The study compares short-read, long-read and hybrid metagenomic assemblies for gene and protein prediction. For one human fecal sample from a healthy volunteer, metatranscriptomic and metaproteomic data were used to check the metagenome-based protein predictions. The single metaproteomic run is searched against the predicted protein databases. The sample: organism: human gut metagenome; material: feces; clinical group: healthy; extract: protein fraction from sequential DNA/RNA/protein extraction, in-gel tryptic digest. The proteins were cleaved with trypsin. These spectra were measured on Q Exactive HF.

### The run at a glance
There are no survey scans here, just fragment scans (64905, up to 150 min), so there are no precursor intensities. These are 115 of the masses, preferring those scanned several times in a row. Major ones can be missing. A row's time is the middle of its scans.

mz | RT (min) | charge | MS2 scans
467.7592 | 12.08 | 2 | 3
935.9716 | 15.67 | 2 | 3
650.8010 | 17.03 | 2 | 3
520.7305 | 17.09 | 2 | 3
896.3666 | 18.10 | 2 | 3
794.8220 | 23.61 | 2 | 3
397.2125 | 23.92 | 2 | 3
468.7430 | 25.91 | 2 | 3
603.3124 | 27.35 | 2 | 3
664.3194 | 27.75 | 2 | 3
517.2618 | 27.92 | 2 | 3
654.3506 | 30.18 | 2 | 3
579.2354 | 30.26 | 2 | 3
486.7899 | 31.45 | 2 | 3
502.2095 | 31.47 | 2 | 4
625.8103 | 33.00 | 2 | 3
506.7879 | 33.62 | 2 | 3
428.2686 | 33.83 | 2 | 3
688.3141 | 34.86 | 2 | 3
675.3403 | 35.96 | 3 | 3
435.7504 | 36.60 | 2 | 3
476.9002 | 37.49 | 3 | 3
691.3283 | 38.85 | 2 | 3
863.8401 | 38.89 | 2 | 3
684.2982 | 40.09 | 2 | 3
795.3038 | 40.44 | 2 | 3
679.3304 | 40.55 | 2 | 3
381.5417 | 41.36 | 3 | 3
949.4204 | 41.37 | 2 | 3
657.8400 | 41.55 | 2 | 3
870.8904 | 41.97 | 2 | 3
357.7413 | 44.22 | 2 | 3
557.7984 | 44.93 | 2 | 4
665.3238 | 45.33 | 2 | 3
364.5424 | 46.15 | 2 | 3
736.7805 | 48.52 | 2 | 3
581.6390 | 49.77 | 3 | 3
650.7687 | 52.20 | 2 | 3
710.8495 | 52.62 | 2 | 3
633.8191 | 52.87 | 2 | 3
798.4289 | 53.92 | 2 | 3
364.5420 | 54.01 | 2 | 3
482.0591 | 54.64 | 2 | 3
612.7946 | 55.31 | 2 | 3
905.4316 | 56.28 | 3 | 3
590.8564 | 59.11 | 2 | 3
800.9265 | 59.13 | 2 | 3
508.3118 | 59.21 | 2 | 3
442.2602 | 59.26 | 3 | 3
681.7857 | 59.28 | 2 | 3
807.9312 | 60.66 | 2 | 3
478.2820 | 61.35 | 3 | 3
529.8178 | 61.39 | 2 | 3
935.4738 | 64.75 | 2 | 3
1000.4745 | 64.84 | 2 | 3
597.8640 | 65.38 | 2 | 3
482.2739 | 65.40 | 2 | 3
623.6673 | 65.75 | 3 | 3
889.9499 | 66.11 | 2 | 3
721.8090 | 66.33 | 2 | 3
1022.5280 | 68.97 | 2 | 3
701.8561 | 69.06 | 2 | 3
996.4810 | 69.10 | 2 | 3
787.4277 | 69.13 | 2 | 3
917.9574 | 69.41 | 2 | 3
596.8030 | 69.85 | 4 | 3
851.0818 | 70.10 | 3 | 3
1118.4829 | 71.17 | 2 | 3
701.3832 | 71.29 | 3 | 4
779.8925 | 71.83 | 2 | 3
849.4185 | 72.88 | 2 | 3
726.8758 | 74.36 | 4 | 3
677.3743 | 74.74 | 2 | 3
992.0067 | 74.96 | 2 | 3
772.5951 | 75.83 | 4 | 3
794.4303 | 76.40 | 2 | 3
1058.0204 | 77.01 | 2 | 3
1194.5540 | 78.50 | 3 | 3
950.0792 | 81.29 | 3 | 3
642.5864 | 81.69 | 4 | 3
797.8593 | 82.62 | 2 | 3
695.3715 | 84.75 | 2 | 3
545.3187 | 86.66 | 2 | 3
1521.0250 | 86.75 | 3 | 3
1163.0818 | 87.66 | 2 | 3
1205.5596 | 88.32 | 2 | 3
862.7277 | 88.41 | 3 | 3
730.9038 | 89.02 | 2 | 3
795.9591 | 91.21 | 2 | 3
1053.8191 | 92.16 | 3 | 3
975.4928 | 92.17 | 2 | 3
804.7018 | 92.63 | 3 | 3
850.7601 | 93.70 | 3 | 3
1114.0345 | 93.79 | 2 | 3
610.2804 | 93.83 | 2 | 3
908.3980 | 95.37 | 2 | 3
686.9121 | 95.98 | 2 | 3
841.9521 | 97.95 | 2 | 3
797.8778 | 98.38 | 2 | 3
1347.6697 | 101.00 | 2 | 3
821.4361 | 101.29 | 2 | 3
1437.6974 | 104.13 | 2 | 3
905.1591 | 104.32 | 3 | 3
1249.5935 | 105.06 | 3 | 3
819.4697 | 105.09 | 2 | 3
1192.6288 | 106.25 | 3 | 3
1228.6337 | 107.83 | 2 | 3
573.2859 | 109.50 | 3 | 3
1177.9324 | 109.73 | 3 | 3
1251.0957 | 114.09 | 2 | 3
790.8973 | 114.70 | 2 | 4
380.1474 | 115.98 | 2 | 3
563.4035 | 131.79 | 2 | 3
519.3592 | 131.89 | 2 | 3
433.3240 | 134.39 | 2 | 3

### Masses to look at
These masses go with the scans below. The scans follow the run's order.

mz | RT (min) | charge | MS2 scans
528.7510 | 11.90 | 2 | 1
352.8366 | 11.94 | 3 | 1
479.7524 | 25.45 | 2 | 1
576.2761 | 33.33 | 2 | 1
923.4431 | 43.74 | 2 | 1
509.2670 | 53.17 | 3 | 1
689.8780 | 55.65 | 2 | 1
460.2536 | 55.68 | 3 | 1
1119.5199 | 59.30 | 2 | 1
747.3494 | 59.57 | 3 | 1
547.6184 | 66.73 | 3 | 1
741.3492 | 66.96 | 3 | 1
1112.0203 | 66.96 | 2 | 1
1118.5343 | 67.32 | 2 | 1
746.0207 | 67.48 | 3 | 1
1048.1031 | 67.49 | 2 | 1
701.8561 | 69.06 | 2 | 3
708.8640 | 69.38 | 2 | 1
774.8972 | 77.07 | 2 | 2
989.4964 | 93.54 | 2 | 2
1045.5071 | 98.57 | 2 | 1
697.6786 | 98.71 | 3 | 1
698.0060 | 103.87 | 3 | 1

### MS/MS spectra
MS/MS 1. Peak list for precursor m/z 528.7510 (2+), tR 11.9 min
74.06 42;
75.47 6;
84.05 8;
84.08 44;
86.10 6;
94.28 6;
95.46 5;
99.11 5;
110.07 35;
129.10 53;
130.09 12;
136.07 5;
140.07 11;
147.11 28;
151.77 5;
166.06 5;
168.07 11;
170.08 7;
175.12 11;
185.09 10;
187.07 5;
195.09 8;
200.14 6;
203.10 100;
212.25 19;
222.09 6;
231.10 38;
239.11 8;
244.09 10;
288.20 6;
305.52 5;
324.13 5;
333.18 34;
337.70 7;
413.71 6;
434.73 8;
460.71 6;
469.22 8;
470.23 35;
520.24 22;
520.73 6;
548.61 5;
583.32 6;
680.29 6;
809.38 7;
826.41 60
Interpretation: TENELHGEK
Chance of being right: 0.99
Fragment annotation:
a1	74.06
immonium E-H2O	84.05
immonium K-NH3	84.08
immonium L/I	86.10
immonium H	110.07
y1-H2O	129.10
y1-NH3	130.09
y1	147.11
internal-GE	187.07
internal-HG	195.09
a2	203.10
b2	231.10
internal-EN	244.09
y3	333.18
y7++	413.71
y8-H2O++	469.22
y4	470.23
prec-NH3++	520.24
y5	583.32
y7-NH3	809.38
y7	826.41

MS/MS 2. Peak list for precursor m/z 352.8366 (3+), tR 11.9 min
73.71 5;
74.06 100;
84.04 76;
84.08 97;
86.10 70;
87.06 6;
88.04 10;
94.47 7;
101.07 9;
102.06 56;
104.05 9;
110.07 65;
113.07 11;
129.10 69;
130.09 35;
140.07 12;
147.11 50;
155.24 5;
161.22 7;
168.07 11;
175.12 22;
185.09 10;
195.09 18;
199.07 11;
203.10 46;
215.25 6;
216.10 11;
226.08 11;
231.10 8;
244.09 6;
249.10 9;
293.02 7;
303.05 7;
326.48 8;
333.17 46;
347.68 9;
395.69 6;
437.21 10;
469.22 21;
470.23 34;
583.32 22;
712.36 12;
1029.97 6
Same neutral mass as scan 1, in a different charge state and at about the same time. Shared peaks include scan 1's b2, y1, y3, y4 and y5.
Interpretation: TENELHGEK
Chance of being right: 0.99
Fragment annotation:
y1++	74.06
immonium E-H2O	84.04
immonium K-NH3	84.08
immonium L/I	86.10
immonium N	87.06
immonium E	102.06
immonium H	110.07
y1-H2O	129.10
y1-NH3	130.09
y1	147.11
internal-HG	195.09
a2	203.10
internal-EN-CO	216.10
internal-EN-H2O	226.08
b2	231.10
internal-EN	244.09
y3	333.17
y6-H2O++	347.68
y8-H2O++	469.22
y4	470.23
y5	583.32
y6	712.36

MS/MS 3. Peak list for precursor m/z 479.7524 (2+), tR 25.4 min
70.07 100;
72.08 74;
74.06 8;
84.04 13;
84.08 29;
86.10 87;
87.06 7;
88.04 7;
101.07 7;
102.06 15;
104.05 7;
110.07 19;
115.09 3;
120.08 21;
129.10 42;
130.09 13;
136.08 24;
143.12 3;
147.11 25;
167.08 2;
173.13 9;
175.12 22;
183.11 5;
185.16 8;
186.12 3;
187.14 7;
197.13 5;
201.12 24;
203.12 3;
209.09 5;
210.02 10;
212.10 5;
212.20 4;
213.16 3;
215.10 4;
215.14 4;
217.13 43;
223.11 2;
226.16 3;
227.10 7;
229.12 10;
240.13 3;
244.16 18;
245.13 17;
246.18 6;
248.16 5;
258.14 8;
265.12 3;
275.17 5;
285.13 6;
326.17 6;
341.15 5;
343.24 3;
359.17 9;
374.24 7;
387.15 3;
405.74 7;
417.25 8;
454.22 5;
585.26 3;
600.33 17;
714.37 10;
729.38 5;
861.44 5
Interpretation: PFNPEVQK
Chance of being right: 0.99
Fragment annotation:
immonium P	70.07
immonium V	72.08
immonium E-H2O	84.04
immonium K-NH3	84.08
immonium N	87.06
immonium Q	101.07
immonium E	102.06
immonium F	120.08
y1-H2O	129.10
y1-NH3	130.09
y1	147.11
internal-EV-CO	201.12
internal-PE-H2O	209.09
internal-NP	212.10
a2	217.13
internal-PE	227.10
internal-EV	229.12
b2	245.13
y2-NH3	258.14
y2	275.17
internal-PEV	326.17
internal-NPE	341.15
b3	359.17
y3	374.24
internal-PEVQ	454.22
b5	585.26
y5	600.33
y6	714.37
y7	861.44

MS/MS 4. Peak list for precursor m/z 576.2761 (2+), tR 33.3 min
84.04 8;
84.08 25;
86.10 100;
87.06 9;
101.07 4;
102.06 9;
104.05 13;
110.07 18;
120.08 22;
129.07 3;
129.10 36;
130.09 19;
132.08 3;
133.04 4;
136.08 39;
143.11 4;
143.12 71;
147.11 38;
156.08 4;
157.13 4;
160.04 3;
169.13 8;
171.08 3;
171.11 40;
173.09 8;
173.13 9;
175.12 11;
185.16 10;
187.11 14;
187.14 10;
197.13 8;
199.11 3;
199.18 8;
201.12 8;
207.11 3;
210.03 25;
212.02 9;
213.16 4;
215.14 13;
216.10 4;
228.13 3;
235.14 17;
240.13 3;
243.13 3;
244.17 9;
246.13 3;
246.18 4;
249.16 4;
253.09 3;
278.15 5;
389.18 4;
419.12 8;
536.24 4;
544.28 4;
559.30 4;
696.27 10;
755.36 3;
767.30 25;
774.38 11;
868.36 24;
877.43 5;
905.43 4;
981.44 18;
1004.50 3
Interpretation: AVLTAC[+57.0215]EEMK
Chance of being right: 0.99
Fragment annotation:
immonium E-H2O	84.04
immonium K-NH3	84.08
immonium L/I	86.10
immonium E	102.06
immonium M	104.05
y1-H2O	129.10
y1-NH3	130.09
immonium C(cam)	133.04
a2	143.12
y1	147.11
b2	171.11
internal-TA	173.09
internal-VL-CO	185.16
internal-LT-CO	187.14
internal-LT-H2O	197.13
internal-VL	213.16
internal-LT	215.14
y2	278.15
y3-H2O	389.18
internal-C[+57.0215]EE	419.12
y4	536.24
y5	696.27
y6	767.30
y7	868.36
y8	981.44

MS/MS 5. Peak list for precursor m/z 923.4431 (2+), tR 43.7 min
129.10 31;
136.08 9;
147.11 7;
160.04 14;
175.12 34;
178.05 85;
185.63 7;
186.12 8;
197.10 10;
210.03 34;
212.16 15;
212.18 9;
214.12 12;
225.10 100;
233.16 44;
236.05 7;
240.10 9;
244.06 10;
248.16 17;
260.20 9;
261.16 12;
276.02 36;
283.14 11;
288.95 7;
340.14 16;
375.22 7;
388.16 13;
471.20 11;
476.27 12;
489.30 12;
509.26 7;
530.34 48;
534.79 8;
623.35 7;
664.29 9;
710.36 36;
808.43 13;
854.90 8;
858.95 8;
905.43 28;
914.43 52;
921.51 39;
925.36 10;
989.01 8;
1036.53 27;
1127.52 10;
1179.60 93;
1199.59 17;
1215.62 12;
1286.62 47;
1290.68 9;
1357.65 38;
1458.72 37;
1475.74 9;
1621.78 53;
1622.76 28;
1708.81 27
Interpretation: HSYTASYDIYDLNKR
Chance of being right: 0.99
Fragment annotation:
immonium Y	136.08
y1	175.12
a2	197.10
b2	225.10
b3	388.16
b4-H2O	471.20
y4	530.34
y6	808.43
y14++	854.90
prec-H2O++	914.43
y7	921.51
b8	925.36
y8	1036.53
y9	1199.59
y10	1286.62
y11	1357.65
y12	1458.72
y13	1621.78
y14	1708.81

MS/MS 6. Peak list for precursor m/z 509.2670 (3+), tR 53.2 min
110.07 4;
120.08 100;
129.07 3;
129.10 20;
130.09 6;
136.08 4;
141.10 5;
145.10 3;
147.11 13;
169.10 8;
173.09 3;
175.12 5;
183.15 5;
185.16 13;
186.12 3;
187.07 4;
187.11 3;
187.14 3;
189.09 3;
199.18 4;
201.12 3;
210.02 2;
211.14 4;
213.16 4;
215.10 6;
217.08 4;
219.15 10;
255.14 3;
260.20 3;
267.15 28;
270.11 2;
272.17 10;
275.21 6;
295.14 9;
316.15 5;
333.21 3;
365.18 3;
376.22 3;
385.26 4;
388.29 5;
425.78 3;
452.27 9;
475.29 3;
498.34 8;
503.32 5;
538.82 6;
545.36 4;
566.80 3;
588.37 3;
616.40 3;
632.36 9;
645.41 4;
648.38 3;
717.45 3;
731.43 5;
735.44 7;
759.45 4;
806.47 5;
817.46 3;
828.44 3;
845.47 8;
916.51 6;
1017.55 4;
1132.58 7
Interpretation: FFVDTANVEDIKK
Chance of being right: 0.99
Fragment annotation:
immonium F	120.08
y1-H2O	129.10
y1-NH3	130.09
internal-TA-CO	145.10
y1	147.11
internal-TA	173.09
internal-VD-CO	187.11
internal-DT-CO	189.09
internal-VD	215.10
internal-DT	217.08
a2	267.15
y2	275.21
b2	295.14
y3	388.29
y4	503.32
y10++	566.80
y5	632.36
y6	731.43
y7-NH3	828.44
y7	845.47
y8	916.51
y9	1017.55
y10	1132.58

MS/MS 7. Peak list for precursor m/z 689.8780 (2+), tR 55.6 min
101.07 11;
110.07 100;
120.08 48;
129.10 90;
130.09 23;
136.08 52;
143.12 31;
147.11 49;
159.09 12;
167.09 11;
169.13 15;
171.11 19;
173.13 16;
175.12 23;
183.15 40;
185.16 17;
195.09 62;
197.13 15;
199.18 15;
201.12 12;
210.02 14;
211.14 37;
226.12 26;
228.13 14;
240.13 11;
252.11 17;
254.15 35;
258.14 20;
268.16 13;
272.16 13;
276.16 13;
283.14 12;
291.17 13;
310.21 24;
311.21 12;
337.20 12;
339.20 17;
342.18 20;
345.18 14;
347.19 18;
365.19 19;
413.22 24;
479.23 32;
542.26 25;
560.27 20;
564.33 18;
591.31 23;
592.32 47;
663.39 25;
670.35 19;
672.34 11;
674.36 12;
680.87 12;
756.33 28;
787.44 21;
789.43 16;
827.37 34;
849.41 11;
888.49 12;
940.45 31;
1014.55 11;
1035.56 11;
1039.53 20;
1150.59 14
Interpretation: HGGLNIVPPFAEK
Chance of being right: 0.99
Fragment annotation:
immonium H	110.07
immonium F	120.08
y1-H2O	129.10
y1-NH3	130.09
y1	147.11
a2	167.09
b2	195.09
internal-GGL	228.13
b3	252.11
y2-H2O	258.14
y2	276.16
internal-IVP	310.21
b7-H2O++	337.20
internal-GGLN	342.18
y3	347.19
b4	365.19
internal-PPFA	413.22
b5	479.23
internal-PPFAE	542.26
y10++	564.33
y5	591.31
b6	592.32
y6-H2O	670.35
b7-NH3	674.36
prec-H2O++	680.87
y7	787.44
y9	1014.55

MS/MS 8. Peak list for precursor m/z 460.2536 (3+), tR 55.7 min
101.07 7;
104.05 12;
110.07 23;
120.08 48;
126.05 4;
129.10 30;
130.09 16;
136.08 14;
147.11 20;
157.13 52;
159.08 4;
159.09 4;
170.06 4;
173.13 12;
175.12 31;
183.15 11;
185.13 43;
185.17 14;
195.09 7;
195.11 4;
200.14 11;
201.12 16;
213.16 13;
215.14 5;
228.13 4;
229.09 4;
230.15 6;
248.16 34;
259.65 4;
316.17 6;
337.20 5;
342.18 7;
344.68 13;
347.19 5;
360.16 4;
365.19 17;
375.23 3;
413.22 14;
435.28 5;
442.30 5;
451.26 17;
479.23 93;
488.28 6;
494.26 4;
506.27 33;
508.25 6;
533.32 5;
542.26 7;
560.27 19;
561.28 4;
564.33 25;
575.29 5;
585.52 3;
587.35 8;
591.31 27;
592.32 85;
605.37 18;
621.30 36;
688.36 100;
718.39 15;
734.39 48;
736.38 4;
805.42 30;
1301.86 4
Same neutral mass as scan 7, at another charge and at about the same time. Recurring here: scan 7's b2, b4, b5, b6, y1, y3, y5 and y10++.
Interpretation: HGGLNIVPPFAEK
Chance of being right: 0.98
Fragment annotation:
immonium H	110.07
immonium F	120.08
y1-H2O	129.10
y1-NH3	130.09
y1	147.11
internal-IV-CO	185.17
b2	195.09
internal-PP	195.11
internal-LN-CO	200.14
internal-IV	213.16
internal-LN	228.13
internal-PFA	316.17
b7-H2O++	337.20
internal-GGLN	342.18
y6++	344.68
y3	347.19
b4	365.19
internal-PPFA	413.22
b5	479.23
y4	494.26
internal-PPFAE	542.26
y10++	564.33
b6-NH3	575.29
y5	591.31
b6	592.32
y6	688.36

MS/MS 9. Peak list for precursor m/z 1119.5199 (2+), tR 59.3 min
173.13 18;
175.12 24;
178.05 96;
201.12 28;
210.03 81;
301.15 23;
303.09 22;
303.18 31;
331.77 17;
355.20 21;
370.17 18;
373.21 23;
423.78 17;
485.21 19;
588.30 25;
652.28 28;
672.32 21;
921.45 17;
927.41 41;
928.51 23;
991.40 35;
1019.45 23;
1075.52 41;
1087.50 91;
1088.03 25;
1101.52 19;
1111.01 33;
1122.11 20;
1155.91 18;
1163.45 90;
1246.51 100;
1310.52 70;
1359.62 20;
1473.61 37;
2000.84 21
Interpretation: TVATQSLNIFGDHSDVM[+15.9949]AC[+57.0215]R
Chance of being right: 0.90
Fragment annotation:
a2	173.13
y1	175.12
b2	201.12
internal-ATQ	301.15
b4-H2O	355.20
b4	373.21
b6	588.30
y5	652.28
y8-CH4SO	927.41
b9	928.51
y8	991.40
y18++	1019.45
prec-NH3++	1111.01
y10	1163.45
y11	1310.52
y12-CH4SO	1359.62

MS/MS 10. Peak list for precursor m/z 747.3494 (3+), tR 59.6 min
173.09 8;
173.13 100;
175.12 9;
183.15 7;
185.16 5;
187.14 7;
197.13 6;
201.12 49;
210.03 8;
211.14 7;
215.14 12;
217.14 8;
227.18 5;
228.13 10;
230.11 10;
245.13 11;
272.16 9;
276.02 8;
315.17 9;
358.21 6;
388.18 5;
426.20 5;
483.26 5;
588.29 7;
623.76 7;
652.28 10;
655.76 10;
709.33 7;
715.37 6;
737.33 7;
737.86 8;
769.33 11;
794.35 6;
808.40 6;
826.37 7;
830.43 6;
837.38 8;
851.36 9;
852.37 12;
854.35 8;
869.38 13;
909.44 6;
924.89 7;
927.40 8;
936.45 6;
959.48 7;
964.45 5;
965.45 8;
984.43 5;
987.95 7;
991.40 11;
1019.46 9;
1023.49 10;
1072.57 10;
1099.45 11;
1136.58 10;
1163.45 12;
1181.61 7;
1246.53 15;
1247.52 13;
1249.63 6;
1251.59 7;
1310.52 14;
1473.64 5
Interpretation: TVATQSLNIFGDHSDVM[+15.9949]AC[+57.0215]R via the M+2 peak
Chance of being right: 0.99
Fragment annotation:
internal-AT	173.09
a2	173.13
y1	175.12
b2	201.12
internal-LN	228.13
internal-TQ	230.11
b3	272.16
internal-SLN	315.17
internal-ATQS	388.18
b5-H2O	483.26
b6	588.29
y11-CH4SO++	623.76
y5	652.28
y11++	655.76
y13-CH4SO++	737.33
y13++	769.33
y15-CH4SO++	837.38
y7	854.35
y15++	869.38
y16-NH3++	924.89
y8-CH4SO	927.40
y8	991.40
y18++	1019.46
y10-CH4SO	1099.45
y10	1163.45
y11	1310.52

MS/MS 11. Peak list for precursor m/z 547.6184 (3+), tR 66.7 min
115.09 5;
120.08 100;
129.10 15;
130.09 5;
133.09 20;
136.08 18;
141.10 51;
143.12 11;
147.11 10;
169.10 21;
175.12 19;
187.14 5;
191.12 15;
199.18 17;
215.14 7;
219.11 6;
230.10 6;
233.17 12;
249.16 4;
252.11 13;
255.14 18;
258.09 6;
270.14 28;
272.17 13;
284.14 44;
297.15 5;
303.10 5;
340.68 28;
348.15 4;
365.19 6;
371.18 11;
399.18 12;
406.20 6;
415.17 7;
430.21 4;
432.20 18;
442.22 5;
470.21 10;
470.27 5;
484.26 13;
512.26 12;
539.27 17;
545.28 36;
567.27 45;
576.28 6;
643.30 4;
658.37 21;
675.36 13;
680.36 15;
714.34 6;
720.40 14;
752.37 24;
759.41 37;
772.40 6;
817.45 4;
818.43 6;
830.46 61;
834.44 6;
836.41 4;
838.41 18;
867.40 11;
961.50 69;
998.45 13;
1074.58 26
Interpretation: PAFGGHLMATIIC[+57.0215]PR
Chance of being right: 0.99
Fragment annotation:
immonium F	120.08
a2	141.10
b2	169.10
y1	175.12
internal-TI-CO	187.14
internal-AF-CO	191.12
internal-TI	215.14
internal-AF	219.11
internal-C[+57.0215]P-CO	230.10
internal-GGH	252.11
y2-NH3	255.14
internal-C[+57.0215]P	258.09
y2	272.17
b6++	284.14
b7++	340.68
internal-GGHL	365.19
internal-FGGH	399.18
b8++	406.20
y3-NH3	415.17
b5	430.21
y3	432.20
a6	539.27
y4	545.28
b6	567.27
y5	658.37
b7	680.36
y6	759.41
y14++	772.40
y7	830.46
y8	961.50
y9	1074.58

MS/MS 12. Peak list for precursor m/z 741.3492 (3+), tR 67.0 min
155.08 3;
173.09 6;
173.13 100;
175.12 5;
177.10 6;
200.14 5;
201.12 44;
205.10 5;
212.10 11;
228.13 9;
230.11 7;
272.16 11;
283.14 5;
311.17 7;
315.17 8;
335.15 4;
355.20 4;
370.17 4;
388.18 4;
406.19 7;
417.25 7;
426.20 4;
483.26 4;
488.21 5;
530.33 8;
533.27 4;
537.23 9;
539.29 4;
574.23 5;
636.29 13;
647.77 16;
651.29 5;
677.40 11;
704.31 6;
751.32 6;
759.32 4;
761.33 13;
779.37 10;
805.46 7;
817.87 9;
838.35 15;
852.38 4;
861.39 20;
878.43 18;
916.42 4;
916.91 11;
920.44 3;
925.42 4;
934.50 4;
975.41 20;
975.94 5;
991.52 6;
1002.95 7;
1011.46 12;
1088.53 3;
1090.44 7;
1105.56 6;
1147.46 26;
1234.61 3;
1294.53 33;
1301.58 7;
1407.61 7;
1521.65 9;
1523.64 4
Compared with scan 9, this peptide measures about 16.00 Da lighter. Recurring here: that scan's b2 and y1. Shifted by that mass, divided by the ion's charge: scan 9's y5 to 636.29, y8 to 975.41, y10 to 1147.46, y11 to 1294.53, y18++ to 1011.46.
Interpretation: TVATQSLNIFGDHSDVMAC[+57.0215]R
Chance of being right: 0.99
Fragment annotation:
internal-AT-H2O	155.08
internal-AT	173.09
a2	173.13
y1	175.12
internal-FG-CO	177.10
internal-LN-CO	200.14
b2	201.12
internal-FG	205.10
internal-TQ-H2O	212.10
internal-LN	228.13
internal-TQ	230.11
b3	272.16
internal-SLN	315.17
y2	335.15
b4-H2O	355.20
internal-ATQS	388.18
y3	406.19
b5-H2O	483.26
y8++	488.21
y4	537.23
y10++	574.23
y5	636.29
y11++	647.77
y12++	704.31
y6	751.32
y13++	761.33
y14++	817.87
y7	838.35
y15-H2O++	852.38
y15++	861.39
y16-H2O++	916.42
y16-NH3++	916.91
y16++	925.42
y8	975.41
y17++	975.94
y18-NH3++	1002.95
y18++	1011.46
y9	1090.44
y10	1147.46
y11	1294.53
y12	1407.61
y13	1521.65

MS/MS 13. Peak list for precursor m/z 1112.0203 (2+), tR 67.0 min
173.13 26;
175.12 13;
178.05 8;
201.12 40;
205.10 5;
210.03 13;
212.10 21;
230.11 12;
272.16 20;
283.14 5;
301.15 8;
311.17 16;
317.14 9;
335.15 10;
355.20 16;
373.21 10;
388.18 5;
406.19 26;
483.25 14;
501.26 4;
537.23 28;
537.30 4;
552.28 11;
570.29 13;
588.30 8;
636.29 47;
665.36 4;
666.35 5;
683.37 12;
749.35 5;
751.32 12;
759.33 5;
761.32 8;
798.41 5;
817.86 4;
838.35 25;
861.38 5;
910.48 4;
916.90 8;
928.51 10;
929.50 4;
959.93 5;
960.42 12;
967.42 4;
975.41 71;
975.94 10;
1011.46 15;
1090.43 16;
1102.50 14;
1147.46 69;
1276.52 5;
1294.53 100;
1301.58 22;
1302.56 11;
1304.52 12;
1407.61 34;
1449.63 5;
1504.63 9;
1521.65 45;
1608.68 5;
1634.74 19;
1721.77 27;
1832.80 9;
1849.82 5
Interpretation: TVATQSLNIFGDHSDVMAC[+57.0215]R via the M+1 peak
Chance of being right: 0.99
Fragment annotation:
a2	173.13
y1	175.12
b2	201.12
internal-FG	205.10
internal-TQ-H2O	212.10
internal-TQ	230.11
b3	272.16
internal-ATQ-H2O	283.14
internal-ATQ	301.15
internal-TQS	317.14
y2	335.15
b4-H2O	355.20
b4	373.21
internal-ATQS	388.18
y3	406.19
b5-H2O	483.25
b5	501.26
y4	537.23
b6-H2O	570.29
b6	588.30
y5	636.29
b7-H2O	683.37
y6	751.32
y13++	761.32
b8-NH3	798.41
y14++	817.86
y7	838.35
y15++	861.38
y16-NH3++	916.90
b9	928.51
y17-NH3++	967.42
y8	975.41
y17++	975.94
y18++	1011.46
y9	1090.43
prec-H2O++	1102.50
y10	1147.46
y11-H2O	1276.52
y11	1294.53
y12	1407.61
y13-NH3	1504.63
y13	1521.65
y14	1634.74
y15	1721.77
y16-NH3	1832.80
y16	1849.82

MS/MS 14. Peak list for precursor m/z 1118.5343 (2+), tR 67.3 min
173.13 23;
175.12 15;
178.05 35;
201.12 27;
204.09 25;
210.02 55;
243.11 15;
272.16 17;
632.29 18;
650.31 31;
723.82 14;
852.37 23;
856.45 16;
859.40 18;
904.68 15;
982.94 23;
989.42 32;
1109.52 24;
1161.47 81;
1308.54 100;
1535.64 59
Interpretation: TVATQSLNIFGDHSDVMAC[+71.0371]R
Chance of being right: 0.35
Fragment annotation:
a2	173.13
y1	175.12
b2	201.12
b3	272.16
y5	650.31
y7	852.37
y15-H2O++	859.40
y17++	982.94
y8	989.42
prec-H2O++	1109.52
y10	1161.47
y11	1308.54

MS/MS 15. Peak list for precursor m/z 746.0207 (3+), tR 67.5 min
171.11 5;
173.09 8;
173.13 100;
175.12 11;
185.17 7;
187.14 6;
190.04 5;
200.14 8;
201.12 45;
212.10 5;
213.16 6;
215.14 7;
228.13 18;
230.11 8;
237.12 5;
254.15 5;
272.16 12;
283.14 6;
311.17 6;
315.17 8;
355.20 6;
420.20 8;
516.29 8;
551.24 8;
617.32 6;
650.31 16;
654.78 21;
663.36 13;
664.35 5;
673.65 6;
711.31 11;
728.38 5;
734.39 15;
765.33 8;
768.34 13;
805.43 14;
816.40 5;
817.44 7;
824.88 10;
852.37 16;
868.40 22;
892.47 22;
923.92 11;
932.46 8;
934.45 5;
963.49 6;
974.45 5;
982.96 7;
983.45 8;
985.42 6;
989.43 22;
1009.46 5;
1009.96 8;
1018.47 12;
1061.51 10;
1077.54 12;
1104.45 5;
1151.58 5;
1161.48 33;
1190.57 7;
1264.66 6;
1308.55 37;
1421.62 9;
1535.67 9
Compared with scan 12, the neutral mass is about 14.01 Da heavier. Shared peaks include that scan's b2, b3 and y1. Shifted by that mass: scan 12's y3 to 420.20, y4 to 551.24, y5 to 650.31, y6 to 765.33, y7 to 852.37.
Interpretation: TVATQSLNIFGDHSDVMAC[+71.0371]R
Chance of being right: 0.75
Fragment annotation:
internal-VA	171.11
internal-AT	173.09
a2	173.13
y1	175.12
internal-LN-CO	200.14
b2	201.12
internal-TQ-H2O	212.10
internal-LN	228.13
internal-TQ	230.11
b3-H2O	254.15
b3	272.16
internal-SLN	315.17
b4-H2O	355.20
y3	420.20
y4	551.24
y5	650.31
y11++	654.78
y12++	711.31
y6	765.33
y13++	768.34
y14++	824.88
y7	852.37
y15++	868.40
y16-NH3++	923.92
y17-NH3++	974.45
y17++	982.96
y8	989.43
y18-H2O++	1009.46
y18-NH3++	1009.96
y18++	1018.47
y9	1104.45
y10	1161.48
y11	1308.55
y12	1421.62
y13	1535.67

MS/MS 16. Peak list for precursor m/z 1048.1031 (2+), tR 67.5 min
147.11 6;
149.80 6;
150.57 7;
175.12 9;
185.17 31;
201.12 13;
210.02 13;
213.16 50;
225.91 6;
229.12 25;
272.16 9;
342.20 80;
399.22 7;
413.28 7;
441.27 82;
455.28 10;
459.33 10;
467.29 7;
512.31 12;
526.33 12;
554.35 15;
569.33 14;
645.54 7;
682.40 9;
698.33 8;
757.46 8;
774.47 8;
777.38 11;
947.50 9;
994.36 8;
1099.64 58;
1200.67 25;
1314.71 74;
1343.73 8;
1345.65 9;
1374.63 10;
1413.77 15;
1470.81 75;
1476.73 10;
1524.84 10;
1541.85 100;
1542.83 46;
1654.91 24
Interpretation: LVEVIAGVNTPVETVDAIKK
Chance of being right: 0.99
Fragment annotation:
y1	147.11
a2	185.17
internal-TV	201.12
b2	213.16
internal-VE	229.12
b3	342.20
b4	441.27
y4	459.33
b5	554.35
b7	682.40
y7-NH3	757.46
y7	774.47
y10	1099.64
y11	1200.67
y12	1314.71
y13	1413.77
y14	1470.81
y15-NH3	1524.84
y15	1541.85
y16	1654.91

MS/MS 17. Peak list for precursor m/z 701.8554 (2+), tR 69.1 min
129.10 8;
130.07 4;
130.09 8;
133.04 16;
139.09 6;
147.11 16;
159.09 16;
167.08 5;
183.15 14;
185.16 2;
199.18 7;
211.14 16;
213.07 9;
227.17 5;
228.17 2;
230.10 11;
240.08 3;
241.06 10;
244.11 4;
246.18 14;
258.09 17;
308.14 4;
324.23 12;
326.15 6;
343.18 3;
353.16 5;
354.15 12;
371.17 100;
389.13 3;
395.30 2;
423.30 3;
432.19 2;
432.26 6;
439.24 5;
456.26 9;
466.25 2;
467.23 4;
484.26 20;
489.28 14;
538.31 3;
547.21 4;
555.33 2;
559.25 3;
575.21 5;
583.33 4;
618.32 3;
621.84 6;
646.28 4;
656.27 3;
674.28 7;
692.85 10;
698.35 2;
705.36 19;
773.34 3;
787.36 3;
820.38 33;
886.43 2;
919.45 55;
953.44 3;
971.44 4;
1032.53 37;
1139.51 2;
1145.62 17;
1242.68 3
Interpretation: C[+57.0215]PLLVDSEGWVK
Chance of being right: 0.99
Fragment annotation:
y1-H2O	129.10
y1-NH3	130.09
a1	133.04
y1	147.11
immonium W	159.09
internal-PL-CO	183.15
internal-LL-CO	199.18
internal-PL	211.14
internal-LL	227.17
y2-H2O	228.17
a2	230.10
b2-H2O	240.08
internal-GW	244.11
y2	246.18
b2	258.09
internal-PLL	324.23
a3	343.18
b3-H2O	353.16
b3	371.17
internal-DSEG	389.13
internal-PLLV	423.30
y3	432.26
a4	456.26
b4-H2O	466.25
b4	484.26
y4	489.28
a5	555.33
b5	583.33
y5	618.32
y11++	621.84
prec-H2O++	692.85
b6	698.35
y6	705.36
y7	820.38
y8	919.45
b9-H2O	953.44
b9	971.44
y9	1032.53
b10-H2O	1139.51
y10	1145.62
y11	1242.68

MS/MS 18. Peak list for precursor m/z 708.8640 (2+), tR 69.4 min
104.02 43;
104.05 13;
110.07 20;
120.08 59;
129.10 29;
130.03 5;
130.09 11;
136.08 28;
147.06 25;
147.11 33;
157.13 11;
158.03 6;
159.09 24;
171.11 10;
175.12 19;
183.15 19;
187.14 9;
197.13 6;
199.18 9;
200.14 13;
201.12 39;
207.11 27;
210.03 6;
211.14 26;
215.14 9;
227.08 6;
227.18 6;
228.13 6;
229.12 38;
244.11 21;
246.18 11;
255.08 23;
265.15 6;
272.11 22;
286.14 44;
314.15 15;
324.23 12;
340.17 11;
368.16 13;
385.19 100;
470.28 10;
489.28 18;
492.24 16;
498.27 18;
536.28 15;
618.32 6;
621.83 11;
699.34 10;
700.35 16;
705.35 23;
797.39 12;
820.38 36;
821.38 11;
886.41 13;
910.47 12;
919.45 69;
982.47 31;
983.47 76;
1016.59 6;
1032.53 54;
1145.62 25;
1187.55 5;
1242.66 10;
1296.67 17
Relative to scan 17, this peptide measures about 14.02 Da heavier. The peaks in common include that scan's y5, y6, y7, y8, y9, y10, y11 and y11++. Moved by the same mass: that scan's b2 to 272.11, b3 to 385.19, b4 to 498.27.
Interpretation: C[+71.0371]PLLVDSEGWVK
Chance of being right: 0.90
Fragment annotation:
y1-H2O	129.10
y1-NH3	130.09
a1	147.06
y1	147.11
immonium W	159.09
a2	244.11
y2	246.18
b2	272.11
internal-PLL	324.23
b3	385.19
a4	470.28
y4	489.28
b4	498.27
y5	618.32
y11++	621.83
prec-NH3++	700.35
y6	705.35
y7	820.38
y8	919.45
y9	1032.53
y10	1145.62
y11	1242.66

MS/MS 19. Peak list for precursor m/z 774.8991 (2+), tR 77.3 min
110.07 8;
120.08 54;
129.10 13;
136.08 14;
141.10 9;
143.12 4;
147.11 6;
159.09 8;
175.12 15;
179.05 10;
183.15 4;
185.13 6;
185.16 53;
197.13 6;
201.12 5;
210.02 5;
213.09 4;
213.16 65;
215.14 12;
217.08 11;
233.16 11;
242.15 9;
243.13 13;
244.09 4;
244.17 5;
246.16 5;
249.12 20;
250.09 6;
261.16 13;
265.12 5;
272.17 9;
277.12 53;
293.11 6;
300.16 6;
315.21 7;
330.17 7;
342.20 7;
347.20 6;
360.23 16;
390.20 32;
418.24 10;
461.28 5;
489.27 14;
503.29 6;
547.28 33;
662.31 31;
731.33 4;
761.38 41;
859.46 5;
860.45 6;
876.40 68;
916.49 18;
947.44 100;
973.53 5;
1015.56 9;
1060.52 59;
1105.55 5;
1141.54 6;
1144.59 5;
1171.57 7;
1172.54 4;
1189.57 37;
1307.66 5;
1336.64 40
Interpretation: VLFELADVDEATAR
Chance of being right: 0.99
Fragment annotation:
immonium F	120.08
y1	175.12
internal-LA	185.13
a2	185.16
b2	213.16
internal-EL-CO	215.14
internal-LF-CO	233.16
internal-EL	243.13
y2	246.16
internal-FE-CO	249.12
internal-LF	261.16
internal-FE	277.12
y3	347.20
b3	360.23
internal-LFE	390.20
y4	418.24
a4	461.28
b4	489.27
internal-LFEL	503.29
y5	547.28
y6	662.31
y7	761.38
y8	876.40
y9	947.44
y10	1060.52
y11-NH3	1172.54
y11	1189.57
y12	1336.64

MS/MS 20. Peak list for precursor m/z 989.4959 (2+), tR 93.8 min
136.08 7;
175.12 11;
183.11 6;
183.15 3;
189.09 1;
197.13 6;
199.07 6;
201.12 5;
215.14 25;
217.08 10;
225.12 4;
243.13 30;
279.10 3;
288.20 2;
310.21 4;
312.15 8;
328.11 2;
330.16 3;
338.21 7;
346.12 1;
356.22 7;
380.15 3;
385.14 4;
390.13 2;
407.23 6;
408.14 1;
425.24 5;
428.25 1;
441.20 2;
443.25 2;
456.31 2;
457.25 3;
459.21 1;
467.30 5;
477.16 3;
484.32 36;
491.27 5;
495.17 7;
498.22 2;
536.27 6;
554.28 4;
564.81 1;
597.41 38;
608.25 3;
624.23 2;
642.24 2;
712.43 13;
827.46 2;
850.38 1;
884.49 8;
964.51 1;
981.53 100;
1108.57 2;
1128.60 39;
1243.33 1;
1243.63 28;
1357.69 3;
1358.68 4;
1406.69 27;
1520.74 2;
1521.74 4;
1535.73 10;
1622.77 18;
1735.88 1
Interpretation: ELLSEYDFPGDDIPVIR
Chance of being right: 0.99
Fragment annotation:
immonium Y	136.08
y1	175.12
internal-LS-H2O	183.11
internal-SE-CO	189.09
internal-PV	197.13
internal-SE-H2O	199.07
internal-LS	201.12
a2	215.14
internal-SE	217.08
b2-H2O	225.12
b2	243.13
internal-YD	279.10
y2	288.20
internal-IPV	310.21
internal-LSE-H2O	312.15
internal-LSE	330.16
b3-H2O	338.21
b3	356.22
internal-SEY	380.15
internal-PGDD	385.14
internal-EYD-H2O	390.13
internal-EYD	408.14
b4-H2O	425.24
internal-DDIP	441.20
b4	443.25
y4-NH3	467.30
y4	484.32
y9++	491.27
internal-SEYD	495.17
internal-PGDDI	498.22
b5-H2O	554.28
y10++	564.81
y5	597.41
y6	712.43
y7	827.46
b7	850.38
y9-NH3	964.51
y9	981.53
y10	1128.60
y11	1243.63
y12	1406.69
y13	1535.73
y14	1622.77

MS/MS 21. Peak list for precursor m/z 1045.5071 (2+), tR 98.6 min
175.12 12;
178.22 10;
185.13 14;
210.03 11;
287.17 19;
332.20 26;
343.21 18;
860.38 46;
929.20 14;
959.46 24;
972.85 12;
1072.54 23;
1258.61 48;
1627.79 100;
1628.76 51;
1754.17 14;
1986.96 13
Interpretation: ALFMPNGTWIVGEMAEAPR
Chance of being right: 0.60
Not ruled out: AIFMPNGTWIVGEMAEAPR (prob. 0.25)
Fragment annotation (best match):
y1	175.12
b2	185.13
b3	332.20
y3	343.21
y8	860.38
y9	959.46
y10	1072.54
y11	1258.61
y15	1627.79

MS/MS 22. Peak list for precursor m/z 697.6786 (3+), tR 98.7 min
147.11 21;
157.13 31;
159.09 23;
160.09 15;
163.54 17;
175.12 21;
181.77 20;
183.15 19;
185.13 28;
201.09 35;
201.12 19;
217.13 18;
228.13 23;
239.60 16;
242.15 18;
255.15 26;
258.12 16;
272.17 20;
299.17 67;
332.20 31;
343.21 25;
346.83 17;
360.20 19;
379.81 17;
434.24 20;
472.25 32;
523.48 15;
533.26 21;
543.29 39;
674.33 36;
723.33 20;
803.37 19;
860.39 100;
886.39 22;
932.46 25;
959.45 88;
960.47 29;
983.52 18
Interpretation: ALFMPNGTWIVGEMAEAPR via the M+1 peak
Chance of being right: 0.85
Not ruled out: ALFMPN[+0.9840]GTWIVGEMAEAPR (prob. 0.15)
Fragment annotation (best match):
a2	157.13
immonium W	159.09
y1	175.12
b2	185.13
internal-AE	201.09
y2-NH3	255.15
y2	272.17
b3	332.20
y3	343.21
y4	472.25
y5	543.29
b6	674.33
y7	803.37
y8	860.39
y9	959.45

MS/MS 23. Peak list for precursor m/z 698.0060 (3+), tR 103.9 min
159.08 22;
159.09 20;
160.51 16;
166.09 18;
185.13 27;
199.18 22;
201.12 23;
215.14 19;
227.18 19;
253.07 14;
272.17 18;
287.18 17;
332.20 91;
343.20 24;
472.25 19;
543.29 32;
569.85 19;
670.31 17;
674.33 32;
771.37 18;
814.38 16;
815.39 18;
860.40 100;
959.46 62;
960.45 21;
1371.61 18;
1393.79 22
Interpretation: ALFMPN[+0.9840]GTWIVGEMAEAPR via the M+1 peak
Chance of being right: 0.90
Fragment annotation:
internal-GT	159.08
immonium W	159.09
b2	185.13
y2	272.17
b3	332.20
y3	343.20
y4	472.25
y5	543.29
y6	674.33
b8-H2O	815.39
y8	860.40
y9	959.46

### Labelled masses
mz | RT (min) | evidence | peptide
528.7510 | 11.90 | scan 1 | TENELHGEK
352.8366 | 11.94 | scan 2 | TENELHGEK
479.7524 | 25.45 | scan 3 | PFNPEVQK
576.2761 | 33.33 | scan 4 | AVLTAC[+57.0215]EEMK
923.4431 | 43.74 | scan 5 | HSYTASYDIYDLNKR
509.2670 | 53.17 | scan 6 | FFVDTANVEDIKK
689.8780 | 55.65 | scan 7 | HGGLNIVPPFAEK
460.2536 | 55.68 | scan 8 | HGGLNIVPPFAEK
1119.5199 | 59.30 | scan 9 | TVATQSLNIFGDHSDVM[+15.9949]AC[+57.0215]R
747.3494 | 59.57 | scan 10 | TVATQSLNIFGDHSDVM[+15.9949]AC[+57.0215]R via the M+2 peak
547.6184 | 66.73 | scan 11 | PAFGGHLMATIIC[+57.0215]PR
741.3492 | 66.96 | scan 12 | TVATQSLNIFGDHSDVMAC[+57.0215]R
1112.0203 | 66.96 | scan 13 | TVATQSLNIFGDHSDVMAC[+57.0215]R via the M+1 peak
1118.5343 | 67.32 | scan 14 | TVATQSLNIFGDHSDVMAC[+71.0371]R (only a guess)
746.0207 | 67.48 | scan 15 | TVATQSLNIFGDHSDVMAC[+71.0371]R (uncertain)
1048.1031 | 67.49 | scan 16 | LVEVIAGVNTPVETVDAIKK
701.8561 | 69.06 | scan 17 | C[+57.0215]PLLVDSEGWVK
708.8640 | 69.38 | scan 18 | C[+71.0371]PLLVDSEGWVK
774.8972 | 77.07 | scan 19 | VLFELADVDEATAR
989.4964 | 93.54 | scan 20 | ELLSEYDFPGDDIPVIR
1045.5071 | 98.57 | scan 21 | ALFMPNGTWIVGEMAEAPR (I or L uncertain)
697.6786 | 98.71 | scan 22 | ALFMPNGTWIVGEMAEAPR via the M+1 peak
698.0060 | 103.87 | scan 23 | ALFMPN[+0.9840]GTWIVGEMAEAPR via the M+1 peak